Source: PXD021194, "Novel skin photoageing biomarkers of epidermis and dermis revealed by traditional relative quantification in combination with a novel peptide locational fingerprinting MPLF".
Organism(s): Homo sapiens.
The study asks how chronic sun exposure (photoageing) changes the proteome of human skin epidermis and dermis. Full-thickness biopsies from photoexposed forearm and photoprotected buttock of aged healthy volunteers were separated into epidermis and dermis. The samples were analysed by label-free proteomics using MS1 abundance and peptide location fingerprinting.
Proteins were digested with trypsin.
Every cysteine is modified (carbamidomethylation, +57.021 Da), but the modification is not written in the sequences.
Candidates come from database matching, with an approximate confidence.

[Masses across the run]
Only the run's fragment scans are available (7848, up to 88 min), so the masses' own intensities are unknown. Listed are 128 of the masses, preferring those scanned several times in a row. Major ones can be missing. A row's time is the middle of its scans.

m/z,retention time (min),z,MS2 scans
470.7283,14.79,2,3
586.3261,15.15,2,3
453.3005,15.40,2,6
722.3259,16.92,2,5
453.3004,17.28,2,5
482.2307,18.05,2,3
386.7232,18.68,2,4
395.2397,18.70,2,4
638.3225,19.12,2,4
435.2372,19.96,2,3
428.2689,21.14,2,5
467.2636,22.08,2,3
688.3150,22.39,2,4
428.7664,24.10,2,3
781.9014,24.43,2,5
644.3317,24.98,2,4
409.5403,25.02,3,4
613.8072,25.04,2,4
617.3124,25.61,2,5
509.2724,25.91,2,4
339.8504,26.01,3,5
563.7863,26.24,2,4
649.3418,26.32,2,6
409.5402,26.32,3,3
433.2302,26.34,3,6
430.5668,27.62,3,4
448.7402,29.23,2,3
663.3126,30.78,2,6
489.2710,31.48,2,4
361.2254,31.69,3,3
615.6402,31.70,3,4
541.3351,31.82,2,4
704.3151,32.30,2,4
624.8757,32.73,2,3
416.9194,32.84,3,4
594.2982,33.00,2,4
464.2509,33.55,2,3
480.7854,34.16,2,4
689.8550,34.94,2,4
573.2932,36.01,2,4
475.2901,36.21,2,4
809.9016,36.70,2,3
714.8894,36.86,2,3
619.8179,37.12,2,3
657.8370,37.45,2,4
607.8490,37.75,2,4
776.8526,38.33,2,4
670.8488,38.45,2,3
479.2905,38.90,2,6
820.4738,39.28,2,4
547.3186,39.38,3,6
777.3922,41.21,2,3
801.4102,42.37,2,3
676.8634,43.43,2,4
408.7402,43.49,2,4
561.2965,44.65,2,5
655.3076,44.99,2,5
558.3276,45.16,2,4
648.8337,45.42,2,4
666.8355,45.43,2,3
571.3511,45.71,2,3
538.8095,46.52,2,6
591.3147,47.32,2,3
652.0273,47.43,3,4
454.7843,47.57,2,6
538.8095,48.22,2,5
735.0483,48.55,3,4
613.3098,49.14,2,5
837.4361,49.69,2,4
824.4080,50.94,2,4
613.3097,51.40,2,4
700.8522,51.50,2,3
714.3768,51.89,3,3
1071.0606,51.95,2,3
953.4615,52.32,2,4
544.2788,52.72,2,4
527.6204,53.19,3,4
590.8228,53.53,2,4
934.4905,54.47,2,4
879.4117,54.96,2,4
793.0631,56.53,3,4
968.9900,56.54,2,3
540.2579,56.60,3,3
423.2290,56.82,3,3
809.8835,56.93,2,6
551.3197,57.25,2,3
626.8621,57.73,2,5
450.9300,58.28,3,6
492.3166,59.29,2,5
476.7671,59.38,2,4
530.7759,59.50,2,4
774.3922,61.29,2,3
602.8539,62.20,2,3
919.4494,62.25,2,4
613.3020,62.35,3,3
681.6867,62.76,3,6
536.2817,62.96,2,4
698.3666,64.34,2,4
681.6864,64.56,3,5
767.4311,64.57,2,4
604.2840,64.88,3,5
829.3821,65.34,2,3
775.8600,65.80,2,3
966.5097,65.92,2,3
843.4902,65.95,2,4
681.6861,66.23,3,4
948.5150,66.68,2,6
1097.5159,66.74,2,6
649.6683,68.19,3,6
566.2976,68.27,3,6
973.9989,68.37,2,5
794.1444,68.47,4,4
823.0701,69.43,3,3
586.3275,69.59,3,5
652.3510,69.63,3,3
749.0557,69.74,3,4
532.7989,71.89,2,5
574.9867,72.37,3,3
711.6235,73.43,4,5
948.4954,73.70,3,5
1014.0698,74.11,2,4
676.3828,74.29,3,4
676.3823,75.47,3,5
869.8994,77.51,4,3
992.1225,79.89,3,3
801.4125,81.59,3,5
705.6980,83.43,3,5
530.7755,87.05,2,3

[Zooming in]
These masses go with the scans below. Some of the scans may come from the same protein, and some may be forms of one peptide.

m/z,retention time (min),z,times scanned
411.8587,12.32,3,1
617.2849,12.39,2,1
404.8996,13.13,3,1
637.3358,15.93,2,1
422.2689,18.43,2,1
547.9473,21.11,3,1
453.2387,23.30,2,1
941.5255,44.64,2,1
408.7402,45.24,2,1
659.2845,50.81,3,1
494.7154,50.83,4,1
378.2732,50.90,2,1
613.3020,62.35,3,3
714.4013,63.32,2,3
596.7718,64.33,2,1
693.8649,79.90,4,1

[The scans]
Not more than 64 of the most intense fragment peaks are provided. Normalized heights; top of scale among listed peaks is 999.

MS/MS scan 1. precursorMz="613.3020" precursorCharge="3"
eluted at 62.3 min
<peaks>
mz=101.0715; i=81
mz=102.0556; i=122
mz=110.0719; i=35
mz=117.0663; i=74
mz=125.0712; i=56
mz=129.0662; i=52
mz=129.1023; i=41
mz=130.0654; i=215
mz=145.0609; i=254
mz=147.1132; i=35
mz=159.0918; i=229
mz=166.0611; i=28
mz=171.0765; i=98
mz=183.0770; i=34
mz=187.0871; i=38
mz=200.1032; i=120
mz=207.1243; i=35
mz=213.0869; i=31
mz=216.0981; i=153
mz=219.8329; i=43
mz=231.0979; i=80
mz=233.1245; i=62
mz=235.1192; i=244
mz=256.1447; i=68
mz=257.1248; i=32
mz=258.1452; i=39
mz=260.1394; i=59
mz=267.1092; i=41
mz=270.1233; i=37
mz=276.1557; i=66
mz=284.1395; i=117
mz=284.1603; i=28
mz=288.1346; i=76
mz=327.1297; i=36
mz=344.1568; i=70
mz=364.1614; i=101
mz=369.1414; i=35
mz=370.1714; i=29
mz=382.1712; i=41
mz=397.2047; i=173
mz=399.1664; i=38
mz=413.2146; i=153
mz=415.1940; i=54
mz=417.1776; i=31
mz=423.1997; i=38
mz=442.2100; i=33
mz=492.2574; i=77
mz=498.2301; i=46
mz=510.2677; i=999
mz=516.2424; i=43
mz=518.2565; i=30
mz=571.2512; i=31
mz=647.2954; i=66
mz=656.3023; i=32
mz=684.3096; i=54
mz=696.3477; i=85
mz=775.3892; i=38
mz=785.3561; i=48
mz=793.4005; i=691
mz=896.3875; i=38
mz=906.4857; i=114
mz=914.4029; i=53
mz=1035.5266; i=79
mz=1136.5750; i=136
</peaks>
Peak assignments:
147.1132,y1 +K
276.1557,y2 +E
413.2146,y3 +H
510.2677,y4 +P
696.3477,y5 +W
793.4005,y6 +P
397.2047,y6^2
906.4857,y7 +L
1035.5266,y8 +E
1136.5750,y9 +T
145.0609,b2 +SG
216.0981,b3 +A
344.1568,b4 +Q
415.1940,b5 +A
516.2424,b6 +T
129.1023,y1-H2O
258.1452,y2-H2O
492.2574,y4-H2O
775.3892,y6-H2O
327.1297,b4-NH3
498.2301,b6-H2O
684.3096,b7-H2O
785.3561,b8-H2O
914.4029,b9-H2O
117.0663,a2
129.0662,int GA
200.1032,int AQ
207.1243,int PH-CO
213.0869,int TE-H2O
231.0979,int TE
235.1192,int PH
256.1447,int PW-CO
257.1248,int GAQ
260.1394,int TW-CO
267.1092,int HE
270.1233,int TW-H2O
284.1395,int PW
288.1346,int TW
364.1614,int PHE
399.1664,int WTE-H2O
417.1776,int WTE
647.2954,int PWPHE
101.0715,Imm-Q
102.0556,Imm-E
110.0719,Imm-H
159.0918,Imm-W
Hits:
- SGAQATWTELPWPHEK - very strong

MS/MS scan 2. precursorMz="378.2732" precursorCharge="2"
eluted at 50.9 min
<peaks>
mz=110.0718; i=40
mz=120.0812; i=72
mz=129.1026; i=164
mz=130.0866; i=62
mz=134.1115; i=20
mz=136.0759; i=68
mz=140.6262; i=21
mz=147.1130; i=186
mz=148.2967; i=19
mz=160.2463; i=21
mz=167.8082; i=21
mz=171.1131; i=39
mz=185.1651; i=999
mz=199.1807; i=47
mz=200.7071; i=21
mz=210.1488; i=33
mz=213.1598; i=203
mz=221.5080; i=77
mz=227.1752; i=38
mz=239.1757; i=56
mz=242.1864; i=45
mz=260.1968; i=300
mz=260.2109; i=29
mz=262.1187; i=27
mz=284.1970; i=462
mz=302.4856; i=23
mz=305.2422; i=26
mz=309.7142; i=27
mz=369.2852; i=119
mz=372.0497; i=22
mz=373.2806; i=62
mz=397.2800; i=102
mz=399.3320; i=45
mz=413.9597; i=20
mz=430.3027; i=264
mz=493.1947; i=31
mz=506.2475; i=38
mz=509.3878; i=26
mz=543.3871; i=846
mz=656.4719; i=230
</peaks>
Peak assignments:
147.1130,y1 +K
260.1968,y2 +L
373.2806,y3 +L
430.3027,y4 +G
543.3871,y5 +L
656.4719,y6 +I
213.1598,b2 +VI
129.1026,y1-H2O
130.0866,y1-NH3
242.1864,y2-H2O
185.1651,a2
171.1131,int LG
199.1807,int IL-CO
227.1752,int IL
284.1970,int ILG
397.2800,int ILGL
Hits:
- VILGLLK - very strong

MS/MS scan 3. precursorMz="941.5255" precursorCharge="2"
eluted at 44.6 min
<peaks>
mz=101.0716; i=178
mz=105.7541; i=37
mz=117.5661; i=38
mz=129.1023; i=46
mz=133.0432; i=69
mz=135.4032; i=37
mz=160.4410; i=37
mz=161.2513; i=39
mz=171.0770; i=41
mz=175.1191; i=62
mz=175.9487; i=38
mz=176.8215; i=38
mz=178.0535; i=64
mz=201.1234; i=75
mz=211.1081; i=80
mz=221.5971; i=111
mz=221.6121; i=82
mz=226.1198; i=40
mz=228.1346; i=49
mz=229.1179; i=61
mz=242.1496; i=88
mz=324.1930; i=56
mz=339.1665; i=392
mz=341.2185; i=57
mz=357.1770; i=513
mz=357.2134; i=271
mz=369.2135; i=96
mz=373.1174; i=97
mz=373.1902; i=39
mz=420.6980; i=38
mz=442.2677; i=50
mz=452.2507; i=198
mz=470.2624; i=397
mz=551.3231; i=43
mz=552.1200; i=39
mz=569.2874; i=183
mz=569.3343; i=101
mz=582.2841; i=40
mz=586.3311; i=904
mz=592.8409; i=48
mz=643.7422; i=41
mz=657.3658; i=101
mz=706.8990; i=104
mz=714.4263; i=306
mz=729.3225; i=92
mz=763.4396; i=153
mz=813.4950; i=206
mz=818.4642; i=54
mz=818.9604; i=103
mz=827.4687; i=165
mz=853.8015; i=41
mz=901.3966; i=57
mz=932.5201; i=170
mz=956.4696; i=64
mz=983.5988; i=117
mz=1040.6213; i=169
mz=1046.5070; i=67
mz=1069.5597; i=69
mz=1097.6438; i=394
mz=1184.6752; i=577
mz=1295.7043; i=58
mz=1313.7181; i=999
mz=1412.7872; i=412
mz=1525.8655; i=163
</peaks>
Peak assignments: none made
Hits: unidentified

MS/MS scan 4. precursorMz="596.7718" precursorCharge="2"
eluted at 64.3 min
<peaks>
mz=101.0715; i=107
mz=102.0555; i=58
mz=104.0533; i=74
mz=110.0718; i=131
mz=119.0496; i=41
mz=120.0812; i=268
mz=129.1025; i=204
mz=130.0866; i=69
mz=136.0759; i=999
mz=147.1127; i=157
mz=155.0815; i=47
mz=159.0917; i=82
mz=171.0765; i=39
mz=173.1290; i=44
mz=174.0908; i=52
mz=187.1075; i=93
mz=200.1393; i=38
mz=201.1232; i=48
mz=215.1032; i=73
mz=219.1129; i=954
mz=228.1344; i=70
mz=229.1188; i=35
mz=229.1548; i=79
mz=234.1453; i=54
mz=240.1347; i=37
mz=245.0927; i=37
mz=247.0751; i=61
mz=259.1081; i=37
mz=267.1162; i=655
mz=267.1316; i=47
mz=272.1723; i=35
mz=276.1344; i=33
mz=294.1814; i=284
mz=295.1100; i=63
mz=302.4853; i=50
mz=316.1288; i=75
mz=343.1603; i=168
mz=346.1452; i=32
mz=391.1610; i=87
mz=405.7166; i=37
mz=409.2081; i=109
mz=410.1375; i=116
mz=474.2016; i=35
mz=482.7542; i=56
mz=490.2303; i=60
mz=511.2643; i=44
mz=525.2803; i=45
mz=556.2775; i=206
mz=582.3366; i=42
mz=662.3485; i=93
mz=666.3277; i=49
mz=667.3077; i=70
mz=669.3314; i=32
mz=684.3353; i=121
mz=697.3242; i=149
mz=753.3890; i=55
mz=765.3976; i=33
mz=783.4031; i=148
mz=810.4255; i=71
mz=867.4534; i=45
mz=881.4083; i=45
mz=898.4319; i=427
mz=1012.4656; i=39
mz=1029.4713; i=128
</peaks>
Peak assignments:
147.1127,y1 +K
294.1814,y2 +F
409.2081,y3 +D
556.2775,y4 +F
684.3353,y5 +Q
783.4031,y6 +V
898.4319,y7 +D
1029.4713,y8 +M
295.1100,b2 +YM
410.1375,b3 +D
129.1025,y1-H2O
130.0866,y1-NH3
666.3277,y5-H2O
667.3077,y5-NH3
765.3976,y6-H2O
881.4083,y7-NH3
267.1162,a2
187.1075,int DV-CO
200.1393,int VQ-CO
215.1032,int DV
228.1344,int VQ
247.0751,int MD
276.1344,int QF
343.1603,int DVQ
346.1452,int MDV
391.1610,int QFD
474.2016,int MDVQ
490.2303,int DVQF
101.0715,Imm-Q
104.0533,Imm-M
120.0812,Imm-F
136.0759,Imm-Y
Hits:
- YMDVQFDFK - very strong

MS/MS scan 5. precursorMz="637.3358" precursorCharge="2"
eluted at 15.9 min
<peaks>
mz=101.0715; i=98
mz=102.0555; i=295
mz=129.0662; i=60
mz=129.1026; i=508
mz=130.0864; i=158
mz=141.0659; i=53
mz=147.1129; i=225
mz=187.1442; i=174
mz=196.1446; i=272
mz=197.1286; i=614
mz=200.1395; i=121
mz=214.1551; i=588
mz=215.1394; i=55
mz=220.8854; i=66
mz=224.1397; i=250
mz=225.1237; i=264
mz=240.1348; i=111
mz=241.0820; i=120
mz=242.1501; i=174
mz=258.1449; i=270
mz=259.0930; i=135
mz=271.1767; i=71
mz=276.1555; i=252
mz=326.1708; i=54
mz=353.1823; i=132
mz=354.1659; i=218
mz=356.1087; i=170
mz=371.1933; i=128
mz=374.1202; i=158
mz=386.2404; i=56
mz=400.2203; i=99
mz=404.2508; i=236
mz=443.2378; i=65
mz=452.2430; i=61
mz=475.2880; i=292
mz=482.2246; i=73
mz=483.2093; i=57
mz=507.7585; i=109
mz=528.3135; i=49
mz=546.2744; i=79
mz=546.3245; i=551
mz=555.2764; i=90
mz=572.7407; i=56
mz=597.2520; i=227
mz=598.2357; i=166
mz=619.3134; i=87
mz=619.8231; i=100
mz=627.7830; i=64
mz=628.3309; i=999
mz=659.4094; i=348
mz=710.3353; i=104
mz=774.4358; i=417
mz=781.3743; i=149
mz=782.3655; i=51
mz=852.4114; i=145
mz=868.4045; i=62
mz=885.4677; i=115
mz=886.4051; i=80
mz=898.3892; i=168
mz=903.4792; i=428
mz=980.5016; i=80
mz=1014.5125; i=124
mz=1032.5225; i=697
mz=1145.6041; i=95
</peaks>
Peak assignments:
147.1129,y1 +K
276.1555,y2 +E
404.2508,y3 +K
475.2880,y4 +A
546.3245,y5 +A
659.4094,y6 +I
774.4358,y7 +D
903.4792,y8 +E
452.2430,y8^2
1032.5225,y9 +E
1145.6041,y10 +L
242.1501,b2 +QL
371.1933,b3 +E
129.1026,y1-H2O
130.0864,y1-NH3
258.1449,y2-H2O
386.2404,y3-H2O
528.3135,y5-H2O
885.4677,y8-H2O
443.2378,y8-H2O^2
1014.5125,y9-H2O
507.7585,y9-H2O^2
224.1397,b2-H2O
225.1237,b2-NH3
353.1823,b3-H2O
354.1659,b3-NH3
482.2246,b4-H2O
483.2093,b4-NH3
597.2520,b5-H2O
598.2357,b5-NH3
710.3353,b6-H2O
781.3743,b7-H2O
852.4114,b8-H2O
980.5016,b9-H2O
555.2764,b10-H2O^2
101.0715,a1
214.1551,a2
628.3309,p-H2O^2
200.1395,int AK
241.0820,int EE-H2O
259.0930,int EE
271.1767,int AAK
356.1087,int EED-H2O
374.1202,int EED
400.2203,int AAKE
102.0555,Imm-E
Hits:
- QLEEDIAAKEK - very strong

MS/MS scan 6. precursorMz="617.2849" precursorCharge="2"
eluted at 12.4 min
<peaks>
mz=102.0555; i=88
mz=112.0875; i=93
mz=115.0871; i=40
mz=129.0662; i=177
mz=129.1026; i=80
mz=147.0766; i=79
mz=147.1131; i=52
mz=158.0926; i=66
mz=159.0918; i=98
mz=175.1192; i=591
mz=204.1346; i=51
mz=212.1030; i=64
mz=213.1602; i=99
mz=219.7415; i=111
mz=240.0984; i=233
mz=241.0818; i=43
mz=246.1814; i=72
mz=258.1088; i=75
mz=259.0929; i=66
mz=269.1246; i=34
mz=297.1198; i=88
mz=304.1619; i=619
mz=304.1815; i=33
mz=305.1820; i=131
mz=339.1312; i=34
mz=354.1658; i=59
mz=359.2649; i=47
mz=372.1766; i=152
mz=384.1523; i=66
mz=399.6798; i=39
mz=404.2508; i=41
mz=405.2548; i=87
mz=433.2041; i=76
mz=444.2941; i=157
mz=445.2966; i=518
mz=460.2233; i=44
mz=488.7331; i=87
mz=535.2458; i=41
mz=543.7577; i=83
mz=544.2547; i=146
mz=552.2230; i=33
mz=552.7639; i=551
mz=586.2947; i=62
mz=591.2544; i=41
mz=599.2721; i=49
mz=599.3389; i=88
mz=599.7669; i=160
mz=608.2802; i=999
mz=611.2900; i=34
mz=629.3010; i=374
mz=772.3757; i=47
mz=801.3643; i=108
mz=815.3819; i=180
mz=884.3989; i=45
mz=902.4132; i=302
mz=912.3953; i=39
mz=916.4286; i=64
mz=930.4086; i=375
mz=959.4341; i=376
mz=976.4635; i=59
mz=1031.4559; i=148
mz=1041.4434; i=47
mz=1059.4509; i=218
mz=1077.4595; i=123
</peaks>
Peak assignments:
175.1192,y1 +R
304.1619,y2 +E
433.2041,y3 +E
460.2233,y7^2
976.4635,y8 +G
488.7331,y8^2
552.7639,y9^2 +Q
258.1088,b2 +EQ
801.3643,b7
930.4086,b8 +E
1059.4509,b9 +E
158.0926,y1-NH3
629.3010,y5-NH3
815.3819,y6-NH3
902.4132,y7-NH3
959.4341,y8-NH3
543.7577,y9-H2O^2
544.2547,y9-NH3^2
240.0984,b2-H2O
241.0818,b2-NH3
297.1198,b3-H2O
384.1523,b4-H2O
912.3953,b8-H2O
1041.4434,b9-H2O
102.0555,a1
1031.4559,a9
608.2802,p-H2O^2
259.0929,int EE
112.0875,Imm-R-NH3
159.0918,Imm-W
Hits:
- EQGSWGREER - very strong

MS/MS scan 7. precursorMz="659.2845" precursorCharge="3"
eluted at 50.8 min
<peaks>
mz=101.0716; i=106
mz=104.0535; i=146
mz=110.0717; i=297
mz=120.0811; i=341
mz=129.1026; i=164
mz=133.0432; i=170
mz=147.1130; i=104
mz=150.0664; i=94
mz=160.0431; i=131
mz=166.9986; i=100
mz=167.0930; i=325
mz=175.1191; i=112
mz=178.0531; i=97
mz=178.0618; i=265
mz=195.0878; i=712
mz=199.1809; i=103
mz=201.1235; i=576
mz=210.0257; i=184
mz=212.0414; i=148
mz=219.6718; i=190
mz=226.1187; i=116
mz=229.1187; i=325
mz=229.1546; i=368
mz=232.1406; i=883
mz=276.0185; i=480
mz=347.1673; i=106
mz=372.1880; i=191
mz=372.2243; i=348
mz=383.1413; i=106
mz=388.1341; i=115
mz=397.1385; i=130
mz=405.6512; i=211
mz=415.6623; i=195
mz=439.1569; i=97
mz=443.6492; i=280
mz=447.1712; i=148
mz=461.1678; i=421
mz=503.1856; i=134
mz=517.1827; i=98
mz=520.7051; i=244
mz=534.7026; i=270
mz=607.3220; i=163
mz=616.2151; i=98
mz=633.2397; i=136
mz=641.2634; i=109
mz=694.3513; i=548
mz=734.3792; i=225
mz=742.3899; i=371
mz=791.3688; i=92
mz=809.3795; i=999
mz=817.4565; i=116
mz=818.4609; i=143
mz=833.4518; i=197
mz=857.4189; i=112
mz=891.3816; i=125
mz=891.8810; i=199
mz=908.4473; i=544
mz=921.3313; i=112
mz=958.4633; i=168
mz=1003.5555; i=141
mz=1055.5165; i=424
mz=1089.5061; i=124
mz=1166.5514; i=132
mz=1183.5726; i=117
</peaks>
Peak assignments:
175.1191,y1 +R
232.1406,y2 +G
347.1673,y3 +D
607.3220,y5 +FL
694.3513,y6 +S
809.3795,y7 +D
908.4473,y8 +V
1055.5165,y9 +F
1183.5726,y10 +Q
891.3816,y15^2
195.0878,b2 +GH
633.2397,b6
397.1385,b7^2 +C
921.3313,b8 +Q
461.1678,b8^2
534.7026,b9^2 +F
791.3688,y7-H2O
1166.5514,y10-NH3
388.1341,b7-H2O^2
167.0930,a2
439.1569,int HGED
101.0716,Imm-Q
110.0717,Imm-H
120.0811,Imm-F
133.0432,Imm-C(cam)
891.8810,y15^2 isotope
Hits:
- GHGEDHCQFVDSFLDGR - very strong
Likely also present: DIMTDPSWPQK (2+), giving y1 147.1130, b2 229.1187, y3 372.2243, y6 742.3899, y7 857.4189, y8 958.4633, y9 1089.5061

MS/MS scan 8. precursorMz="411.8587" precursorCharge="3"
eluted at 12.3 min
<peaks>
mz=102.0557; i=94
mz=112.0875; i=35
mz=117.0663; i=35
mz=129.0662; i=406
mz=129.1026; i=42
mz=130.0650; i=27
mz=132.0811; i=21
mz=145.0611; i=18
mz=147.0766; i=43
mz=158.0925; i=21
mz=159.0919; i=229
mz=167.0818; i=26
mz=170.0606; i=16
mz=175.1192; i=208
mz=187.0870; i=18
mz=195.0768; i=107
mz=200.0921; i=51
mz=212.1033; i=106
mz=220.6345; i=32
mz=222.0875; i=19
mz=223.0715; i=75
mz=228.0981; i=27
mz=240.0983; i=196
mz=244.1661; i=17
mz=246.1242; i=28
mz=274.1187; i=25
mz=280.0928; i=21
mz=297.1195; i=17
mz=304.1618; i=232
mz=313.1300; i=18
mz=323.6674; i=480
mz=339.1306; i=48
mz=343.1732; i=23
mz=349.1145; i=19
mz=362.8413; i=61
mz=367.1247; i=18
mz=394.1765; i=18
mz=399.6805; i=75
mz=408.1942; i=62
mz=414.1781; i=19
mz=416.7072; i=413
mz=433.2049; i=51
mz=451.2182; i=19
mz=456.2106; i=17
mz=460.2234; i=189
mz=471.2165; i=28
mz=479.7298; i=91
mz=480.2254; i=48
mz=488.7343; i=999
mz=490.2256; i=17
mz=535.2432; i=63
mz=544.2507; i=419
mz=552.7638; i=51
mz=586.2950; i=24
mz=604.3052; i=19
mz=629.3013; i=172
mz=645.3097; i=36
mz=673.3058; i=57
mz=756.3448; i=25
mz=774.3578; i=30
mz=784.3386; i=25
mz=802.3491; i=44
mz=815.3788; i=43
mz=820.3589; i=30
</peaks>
The same neutral mass as scan 6, in a different charge state and at about the same time. The peaks in common include that scan's y1, y2, y3, y7^2, y8^2 and y9^2.
Peak assignments:
175.1192,y1 +R
304.1618,y2 +E
433.2049,y3 +E
323.6674,y5^2 +GR
416.7072,y6^2 +W
460.2234,y7^2 +S
488.7343,y8^2 +G
552.7638,y9^2 +Q
158.0925,y1-NH3
629.3013,y5-NH3
815.3788,y6-NH3
408.1942,y6-NH3^2
451.2182,y7-H2O^2
479.7298,y8-H2O^2
480.2254,y8-NH3^2
544.2507,y9-NH3^2
240.0983,b2-H2O
297.1195,b3-H2O
784.3386,b7-NH3
102.0557,a1
117.0663,int GS-CO
145.0611,int GS
246.1242,int SW-CO
274.1187,int SW
343.1732,int GRE
112.0875,Imm-R-NH3
159.0919,Imm-W
Hits:
- EQGSWGREER - very strong

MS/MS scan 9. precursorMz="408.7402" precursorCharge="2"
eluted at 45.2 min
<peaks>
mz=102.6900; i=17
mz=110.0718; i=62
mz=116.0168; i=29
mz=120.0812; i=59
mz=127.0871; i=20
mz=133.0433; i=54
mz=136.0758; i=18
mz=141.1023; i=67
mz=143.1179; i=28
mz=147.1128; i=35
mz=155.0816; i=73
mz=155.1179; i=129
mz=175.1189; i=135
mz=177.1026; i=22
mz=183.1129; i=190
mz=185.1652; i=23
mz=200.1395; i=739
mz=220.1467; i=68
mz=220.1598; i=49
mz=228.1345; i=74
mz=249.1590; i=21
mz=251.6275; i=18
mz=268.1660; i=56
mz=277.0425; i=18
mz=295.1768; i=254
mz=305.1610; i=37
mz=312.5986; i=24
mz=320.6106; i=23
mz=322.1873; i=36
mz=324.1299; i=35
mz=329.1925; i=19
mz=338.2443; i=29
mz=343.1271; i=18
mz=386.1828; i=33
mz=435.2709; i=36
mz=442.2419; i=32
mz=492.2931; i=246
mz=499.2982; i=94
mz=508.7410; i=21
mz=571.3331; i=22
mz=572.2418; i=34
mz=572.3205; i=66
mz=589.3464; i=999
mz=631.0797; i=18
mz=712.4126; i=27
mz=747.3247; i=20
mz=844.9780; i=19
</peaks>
Peak assignments:
175.1189,y1 +R
435.2709,y3 +FL
492.2931,y4 +G
589.3464,y5 +P
295.1768,y5^2
228.1345,b2 +NI
572.3205,y5-NH3
200.1395,a2
127.0871,int PG-CO
155.0816,int PG
268.1660,int IPG
120.0812,Imm-F
Hits:
- NIPGFLR - strong

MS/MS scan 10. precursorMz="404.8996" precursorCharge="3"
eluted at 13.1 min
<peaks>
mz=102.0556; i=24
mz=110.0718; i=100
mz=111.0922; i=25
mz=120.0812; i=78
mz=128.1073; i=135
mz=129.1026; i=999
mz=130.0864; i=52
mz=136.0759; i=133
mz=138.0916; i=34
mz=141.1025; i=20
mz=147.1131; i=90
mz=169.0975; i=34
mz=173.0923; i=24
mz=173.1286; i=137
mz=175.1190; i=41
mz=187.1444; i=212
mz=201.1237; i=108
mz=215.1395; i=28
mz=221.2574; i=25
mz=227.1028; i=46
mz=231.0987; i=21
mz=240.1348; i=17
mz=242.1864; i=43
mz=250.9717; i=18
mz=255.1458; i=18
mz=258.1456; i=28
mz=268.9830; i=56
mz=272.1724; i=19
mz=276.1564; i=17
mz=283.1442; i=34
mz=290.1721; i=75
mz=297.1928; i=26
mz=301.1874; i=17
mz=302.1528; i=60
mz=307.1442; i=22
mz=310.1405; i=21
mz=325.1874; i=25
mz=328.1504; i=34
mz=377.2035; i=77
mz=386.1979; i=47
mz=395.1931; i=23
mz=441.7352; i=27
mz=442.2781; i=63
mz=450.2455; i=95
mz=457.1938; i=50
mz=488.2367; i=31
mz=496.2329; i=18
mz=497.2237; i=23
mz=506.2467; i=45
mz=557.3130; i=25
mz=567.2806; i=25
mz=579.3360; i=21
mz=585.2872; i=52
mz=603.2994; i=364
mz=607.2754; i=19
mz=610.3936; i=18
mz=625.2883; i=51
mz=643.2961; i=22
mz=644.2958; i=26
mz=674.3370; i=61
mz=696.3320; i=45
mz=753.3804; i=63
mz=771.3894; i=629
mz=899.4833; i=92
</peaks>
Peak assignments:
147.1131,y1 +K
276.1564,y2 +E
377.2035,y3 +T
506.2467,y4 +E
603.2994,y5 +P
302.1528,y5^2
674.3370,y6 +A
771.3894,y7 +P
386.1979,y7^2
899.4833,y8 +K
450.2455,y8^2
557.3130,y10^2 +TI
201.1237,b2 +VT
610.3936,b6
129.1026,y1-H2O
130.0864,y1-NH3
258.1456,y2-H2O
488.2367,y4-H2O
585.2872,y5-H2O
753.3804,y7-H2O
441.7352,y8-NH3^2
173.1286,a2
141.1025,int PA-CO
169.0975,int PA
187.1444,int TI-CO
215.1395,int TI
227.1028,int PE
231.0987,int ET
242.1864,int IK
297.1928,int KPA
310.1405,int PET-H2O
328.1504,int PET
395.1931,int PAPE
457.1938,int PETE
625.2883,int PAPETE
102.0556,Imm-E
Hits:
- VTIKPAPETEK - very strong

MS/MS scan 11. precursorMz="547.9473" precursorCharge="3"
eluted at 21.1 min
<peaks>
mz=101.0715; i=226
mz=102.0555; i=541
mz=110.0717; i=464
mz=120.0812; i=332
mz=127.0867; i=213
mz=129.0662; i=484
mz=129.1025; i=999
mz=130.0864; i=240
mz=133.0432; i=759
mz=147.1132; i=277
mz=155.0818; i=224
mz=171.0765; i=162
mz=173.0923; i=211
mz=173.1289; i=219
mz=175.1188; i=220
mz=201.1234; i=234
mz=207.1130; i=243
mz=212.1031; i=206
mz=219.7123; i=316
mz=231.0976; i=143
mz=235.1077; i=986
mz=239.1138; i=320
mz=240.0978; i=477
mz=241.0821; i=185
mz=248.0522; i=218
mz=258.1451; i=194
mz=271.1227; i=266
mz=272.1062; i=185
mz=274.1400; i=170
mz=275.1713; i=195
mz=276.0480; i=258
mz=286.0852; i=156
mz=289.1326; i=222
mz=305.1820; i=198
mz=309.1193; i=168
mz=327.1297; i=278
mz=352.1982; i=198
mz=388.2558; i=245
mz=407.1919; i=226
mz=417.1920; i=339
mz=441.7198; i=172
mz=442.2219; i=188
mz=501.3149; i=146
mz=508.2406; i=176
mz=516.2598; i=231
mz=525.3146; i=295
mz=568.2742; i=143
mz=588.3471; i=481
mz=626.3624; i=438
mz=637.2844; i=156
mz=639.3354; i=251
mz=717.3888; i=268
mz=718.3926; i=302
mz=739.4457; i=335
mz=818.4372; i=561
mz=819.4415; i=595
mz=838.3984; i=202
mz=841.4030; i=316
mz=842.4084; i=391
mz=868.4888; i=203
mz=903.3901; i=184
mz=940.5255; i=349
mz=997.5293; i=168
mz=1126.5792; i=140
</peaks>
Peak assignments:
147.1132,y1 +K
275.1713,y2 +Q
388.2558,y3 +L
525.3146,y4 +H
626.3624,y5 +T
739.4457,y6 +L
868.4888,y7 +E
997.5293,y8 +E
1126.5792,y9 +E
289.1326,b2 +CK
417.1920,b3 +Q
516.2598,b4 +V
903.3901,b7 +EEE
129.1025,y1-H2O
130.0864,y1-NH3
258.1451,y2-NH3
271.1227,b2-H2O
272.1062,b2-NH3
133.0432,a1
352.1982,int LTH
101.0715,Imm-Q
102.0555,Imm-E
110.0717,Imm-H
Hits:
- CKQVEEELTHLQK - very strong

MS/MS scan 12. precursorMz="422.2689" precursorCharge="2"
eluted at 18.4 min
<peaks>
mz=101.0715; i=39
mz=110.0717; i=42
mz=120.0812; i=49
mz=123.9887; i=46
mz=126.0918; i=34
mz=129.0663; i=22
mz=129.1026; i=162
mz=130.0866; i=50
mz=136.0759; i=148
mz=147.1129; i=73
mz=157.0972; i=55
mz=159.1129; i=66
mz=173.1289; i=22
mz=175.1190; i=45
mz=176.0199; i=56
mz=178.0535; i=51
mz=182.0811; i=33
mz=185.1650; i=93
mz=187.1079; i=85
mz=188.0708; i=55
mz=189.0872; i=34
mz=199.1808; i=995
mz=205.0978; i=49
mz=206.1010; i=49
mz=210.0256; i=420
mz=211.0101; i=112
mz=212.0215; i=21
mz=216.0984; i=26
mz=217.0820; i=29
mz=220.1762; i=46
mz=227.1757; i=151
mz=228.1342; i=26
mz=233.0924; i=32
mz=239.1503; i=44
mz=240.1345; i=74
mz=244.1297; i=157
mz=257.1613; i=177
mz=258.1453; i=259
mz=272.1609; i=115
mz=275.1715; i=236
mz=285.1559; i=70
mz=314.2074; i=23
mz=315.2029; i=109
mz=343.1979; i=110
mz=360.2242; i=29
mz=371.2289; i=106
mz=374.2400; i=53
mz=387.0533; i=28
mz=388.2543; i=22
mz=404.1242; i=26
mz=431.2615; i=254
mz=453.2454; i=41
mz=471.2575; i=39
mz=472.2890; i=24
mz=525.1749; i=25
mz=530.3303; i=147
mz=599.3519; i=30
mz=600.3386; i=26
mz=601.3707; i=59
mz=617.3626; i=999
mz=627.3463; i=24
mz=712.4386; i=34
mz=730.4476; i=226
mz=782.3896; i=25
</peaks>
Peak assignments:
147.1129,y1 +K
275.1715,y2 +Q
374.2400,y3 +V
431.2615,y4 +G
530.3303,y5 +V
617.3626,y6 +S
730.4476,y7 +I
227.1757,b2 +II
314.2074,b3 +S
129.1026,y1-H2O
130.0866,y1-NH3
257.1613,y2-H2O
258.1453,y2-NH3
599.3519,y6-H2O
600.3386,y6-NH3
712.4386,y7-H2O
199.1808,a2
157.0972,int VG
159.1129,int SV-CO
187.1079,int SV
228.1342,int VQ
244.1297,int SVG
285.1559,int GVQ
343.1979,int SVGV
101.0715,Imm-Q
Hits:
- IISVGVQK - very strong

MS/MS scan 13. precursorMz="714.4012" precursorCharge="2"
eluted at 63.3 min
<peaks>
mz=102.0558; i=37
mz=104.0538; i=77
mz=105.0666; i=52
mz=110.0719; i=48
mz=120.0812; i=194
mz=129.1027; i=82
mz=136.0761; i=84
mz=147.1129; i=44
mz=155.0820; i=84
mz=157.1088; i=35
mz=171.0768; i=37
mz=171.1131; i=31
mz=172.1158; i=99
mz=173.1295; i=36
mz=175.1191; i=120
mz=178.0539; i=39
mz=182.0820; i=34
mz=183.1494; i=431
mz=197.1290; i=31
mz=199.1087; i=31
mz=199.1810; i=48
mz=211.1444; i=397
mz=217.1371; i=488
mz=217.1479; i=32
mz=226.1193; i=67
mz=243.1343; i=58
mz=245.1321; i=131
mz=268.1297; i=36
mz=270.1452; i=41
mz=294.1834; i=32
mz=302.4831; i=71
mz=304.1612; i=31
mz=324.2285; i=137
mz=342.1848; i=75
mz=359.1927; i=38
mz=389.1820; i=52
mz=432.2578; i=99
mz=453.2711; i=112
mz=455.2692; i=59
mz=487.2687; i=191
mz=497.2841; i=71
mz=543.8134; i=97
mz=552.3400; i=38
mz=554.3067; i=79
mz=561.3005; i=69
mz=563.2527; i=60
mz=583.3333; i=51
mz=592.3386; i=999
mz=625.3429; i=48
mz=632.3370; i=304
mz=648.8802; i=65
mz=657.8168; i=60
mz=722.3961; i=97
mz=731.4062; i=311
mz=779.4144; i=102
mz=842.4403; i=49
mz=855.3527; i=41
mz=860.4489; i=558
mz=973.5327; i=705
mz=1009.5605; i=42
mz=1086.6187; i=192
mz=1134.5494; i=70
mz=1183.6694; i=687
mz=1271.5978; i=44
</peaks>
Peak assignments:
175.1191,y1 +R
304.1612,y2 +E
432.2578,y3 +K
561.3005,y4 +E
632.3370,y5 +A
731.4062,y6 +V
860.4489,y7 +E
973.5327,y8 +L
487.2687,y8^2
1086.6187,y9 +L
543.8134,y9^2
1183.6694,y10 +P
592.3386,y10^2
648.8802,y11^2 +L
245.1321,b2 +ML
342.1848,b3 +P
455.2692,b4 +L
157.1088,y1-H2O
842.4403,y7-H2O
583.3333,y10-H2O^2
554.3067,b10-NH3^2
217.1371,a2
171.1131,int VA
183.1494,int LP-CO
211.1444,int LP
243.1343,int LE
324.2285,int LPL
453.2711,int PLLE
552.3400,int PLLEV
102.0558,Imm-E
104.0538,Imm-M
Hits:
- MLPLLEVAEKER - very strong

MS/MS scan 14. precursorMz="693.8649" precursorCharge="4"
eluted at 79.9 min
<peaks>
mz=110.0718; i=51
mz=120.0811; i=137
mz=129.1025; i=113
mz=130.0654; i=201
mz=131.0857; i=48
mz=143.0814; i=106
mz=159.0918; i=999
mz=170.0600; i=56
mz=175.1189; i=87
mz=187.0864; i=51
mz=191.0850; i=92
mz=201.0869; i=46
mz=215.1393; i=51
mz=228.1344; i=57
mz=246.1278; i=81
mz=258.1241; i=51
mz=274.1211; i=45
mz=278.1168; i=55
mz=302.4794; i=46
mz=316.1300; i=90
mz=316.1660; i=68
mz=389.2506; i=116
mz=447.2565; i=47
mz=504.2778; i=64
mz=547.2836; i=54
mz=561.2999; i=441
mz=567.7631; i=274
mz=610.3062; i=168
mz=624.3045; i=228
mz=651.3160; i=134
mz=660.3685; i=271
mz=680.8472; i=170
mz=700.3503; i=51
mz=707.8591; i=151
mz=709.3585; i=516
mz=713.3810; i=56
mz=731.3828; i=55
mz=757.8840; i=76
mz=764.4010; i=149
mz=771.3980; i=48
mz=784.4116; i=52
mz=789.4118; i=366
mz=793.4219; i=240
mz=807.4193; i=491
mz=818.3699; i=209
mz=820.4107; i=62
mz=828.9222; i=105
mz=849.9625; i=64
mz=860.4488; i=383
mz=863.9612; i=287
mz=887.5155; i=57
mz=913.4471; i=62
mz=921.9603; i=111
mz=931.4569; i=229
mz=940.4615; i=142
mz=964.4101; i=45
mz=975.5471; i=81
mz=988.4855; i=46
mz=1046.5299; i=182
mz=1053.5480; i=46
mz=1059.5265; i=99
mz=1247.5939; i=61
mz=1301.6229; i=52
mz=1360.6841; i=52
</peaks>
Peak assignments:
175.1189,y1 +R
389.2506,y3 +TI
504.2778,y4 +D
561.2999,y5 +G
660.3685,y6 +V
789.4118,y7 +E
860.4488,y8 +A
1046.5299,y9 +W
964.4101,b8
567.7631,b10^2 +LG
1247.5939,b11 +I
624.3045,b11^2
1360.6841,b12 +L
680.8472,b12^2
709.3585,b13^2 +G
757.8840,b14^2 +P
807.4193,b15^2 +V
863.9612,b16^2 +I
771.3980,y7-H2O
700.3503,b13-H2O^2
201.0869,int AE
215.1393,int TI
258.1241,int WA
110.0718,Imm-H
159.0918,Imm-W
Hits:
- ERGPEEEHLGILGPVIWAEVGDTIR - very strong
Likely also present: SMGGKEDLIWELLNQAQEHFGKDK (4+), giving y4 447.2565, y6 731.3828, b8 818.3699, b9 931.4569, y8 988.4855, y9 1059.5265, y11 1301.6229

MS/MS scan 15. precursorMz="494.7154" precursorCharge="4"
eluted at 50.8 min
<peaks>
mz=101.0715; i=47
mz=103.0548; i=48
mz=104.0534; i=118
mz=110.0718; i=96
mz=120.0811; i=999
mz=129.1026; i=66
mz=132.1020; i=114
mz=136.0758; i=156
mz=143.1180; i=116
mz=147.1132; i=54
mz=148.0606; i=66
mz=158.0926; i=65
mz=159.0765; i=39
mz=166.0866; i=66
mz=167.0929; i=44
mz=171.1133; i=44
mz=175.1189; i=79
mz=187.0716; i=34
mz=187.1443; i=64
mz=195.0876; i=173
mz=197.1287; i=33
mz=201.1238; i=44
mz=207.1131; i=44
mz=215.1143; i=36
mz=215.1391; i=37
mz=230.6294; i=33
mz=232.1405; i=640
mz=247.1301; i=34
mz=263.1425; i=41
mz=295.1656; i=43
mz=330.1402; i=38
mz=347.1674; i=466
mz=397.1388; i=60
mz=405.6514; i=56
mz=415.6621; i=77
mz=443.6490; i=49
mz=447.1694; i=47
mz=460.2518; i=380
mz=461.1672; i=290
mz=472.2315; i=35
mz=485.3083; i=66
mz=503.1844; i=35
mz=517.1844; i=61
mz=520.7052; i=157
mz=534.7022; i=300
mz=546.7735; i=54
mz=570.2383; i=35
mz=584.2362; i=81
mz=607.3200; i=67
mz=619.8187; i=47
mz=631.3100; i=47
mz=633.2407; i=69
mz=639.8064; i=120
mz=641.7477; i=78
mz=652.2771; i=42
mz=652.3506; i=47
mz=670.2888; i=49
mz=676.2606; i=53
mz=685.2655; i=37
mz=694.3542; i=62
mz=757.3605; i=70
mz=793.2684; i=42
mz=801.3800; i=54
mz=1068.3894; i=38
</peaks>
The same neutral mass as scan 7, at another charge and at about the same time. Shared peaks include scan 7's b7^2, b8^2, b9^2, y1, y2, y3, y5 and y6.
Peak assignments:
175.1189,y1 +R
232.1405,y2 +G
347.1674,y3 +D
460.2518,y4 +L
230.6294,y4^2
607.3200,y5 +F
694.3542,y6 +S
195.0876,b2 +GH
633.2407,b6
793.2684,b7 +C
397.1388,b7^2
461.1672,b8^2 +Q
1068.3894,b9 +F
534.7022,b9^2
584.2362,b10^2 +V
641.7477,b11^2 +D
685.2655,b12^2 +S
158.0926,y1-NH3
215.1143,y2-NH3
330.1402,y3-NH3
676.2606,b12-H2O^2
167.0929,a2
159.0765,int GE-CO
187.0716,int GE
101.0715,Imm-Q
110.0718,Imm-H
120.0811,Imm-F
Hits:
- GHGEDHCQFVDSFLDGR - very strong

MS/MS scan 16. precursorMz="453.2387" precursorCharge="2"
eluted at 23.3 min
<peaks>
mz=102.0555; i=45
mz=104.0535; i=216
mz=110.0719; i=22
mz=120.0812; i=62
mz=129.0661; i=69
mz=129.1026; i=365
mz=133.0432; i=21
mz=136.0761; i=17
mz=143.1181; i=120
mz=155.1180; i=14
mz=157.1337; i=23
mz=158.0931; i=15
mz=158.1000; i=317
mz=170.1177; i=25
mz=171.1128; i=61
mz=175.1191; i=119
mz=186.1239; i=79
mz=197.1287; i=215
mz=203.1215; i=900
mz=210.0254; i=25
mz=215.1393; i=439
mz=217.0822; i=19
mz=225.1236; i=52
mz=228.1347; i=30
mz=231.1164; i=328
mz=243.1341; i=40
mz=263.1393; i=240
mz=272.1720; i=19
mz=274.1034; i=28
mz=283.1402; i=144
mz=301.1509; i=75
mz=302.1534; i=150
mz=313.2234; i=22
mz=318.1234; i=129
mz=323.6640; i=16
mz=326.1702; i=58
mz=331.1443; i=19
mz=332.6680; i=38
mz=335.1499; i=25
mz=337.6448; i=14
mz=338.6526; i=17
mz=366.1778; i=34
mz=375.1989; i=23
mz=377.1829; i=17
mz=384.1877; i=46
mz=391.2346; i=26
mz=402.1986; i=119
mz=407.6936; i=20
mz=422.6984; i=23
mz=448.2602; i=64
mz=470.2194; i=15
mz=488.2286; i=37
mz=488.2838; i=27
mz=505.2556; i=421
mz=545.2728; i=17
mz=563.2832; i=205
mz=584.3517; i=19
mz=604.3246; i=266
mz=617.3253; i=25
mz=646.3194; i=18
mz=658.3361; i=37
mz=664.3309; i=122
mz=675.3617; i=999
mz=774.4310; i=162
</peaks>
Peak assignments:
175.1191,y1 +R
675.3617,y5
774.4310,y6 +V
231.1164,b2 +MV
158.0931,y1-NH3
658.3361,y5-NH3
203.1215,a2
104.0535,Imm-M
120.0812,Imm-F
Hits:
- MVPFQQR - moderate

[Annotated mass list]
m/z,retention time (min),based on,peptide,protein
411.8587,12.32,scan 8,EQGSWGREER,LGALS7
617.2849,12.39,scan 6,EQGSWGREER,LGALS7
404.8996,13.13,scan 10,VTIKPAPETEK,C3
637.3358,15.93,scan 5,QLEEDIAAKEK,TPM1
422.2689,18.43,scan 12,IISVGVQK,COL6A6 (or a close relative)
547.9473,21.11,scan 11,CKQVEEELTHLQK,TPM4
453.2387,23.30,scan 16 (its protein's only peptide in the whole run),MVPFQQR (uncertain),"TNS1, if the peptide is right (rests on one peptide)"
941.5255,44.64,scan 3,unknown,-
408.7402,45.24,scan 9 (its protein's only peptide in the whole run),NIPGFLR,ABHD12B (rests on one peptide)
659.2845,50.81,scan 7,GHGEDHCQFVDSFLDGR,ABI3BP
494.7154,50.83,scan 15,GHGEDHCQFVDSFLDGR,ABI3BP
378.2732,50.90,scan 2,VILGLLK,ANXA2 (or a close relative)
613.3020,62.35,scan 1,SGAQATWTELPWPHEK,HPX
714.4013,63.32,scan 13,MLPLLEVAEKER,OLFML3
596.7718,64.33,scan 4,YMDVQFDFK,MYO1C
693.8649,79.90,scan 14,ERGPEEEHLGILGPVIWAEVGDTIR,CP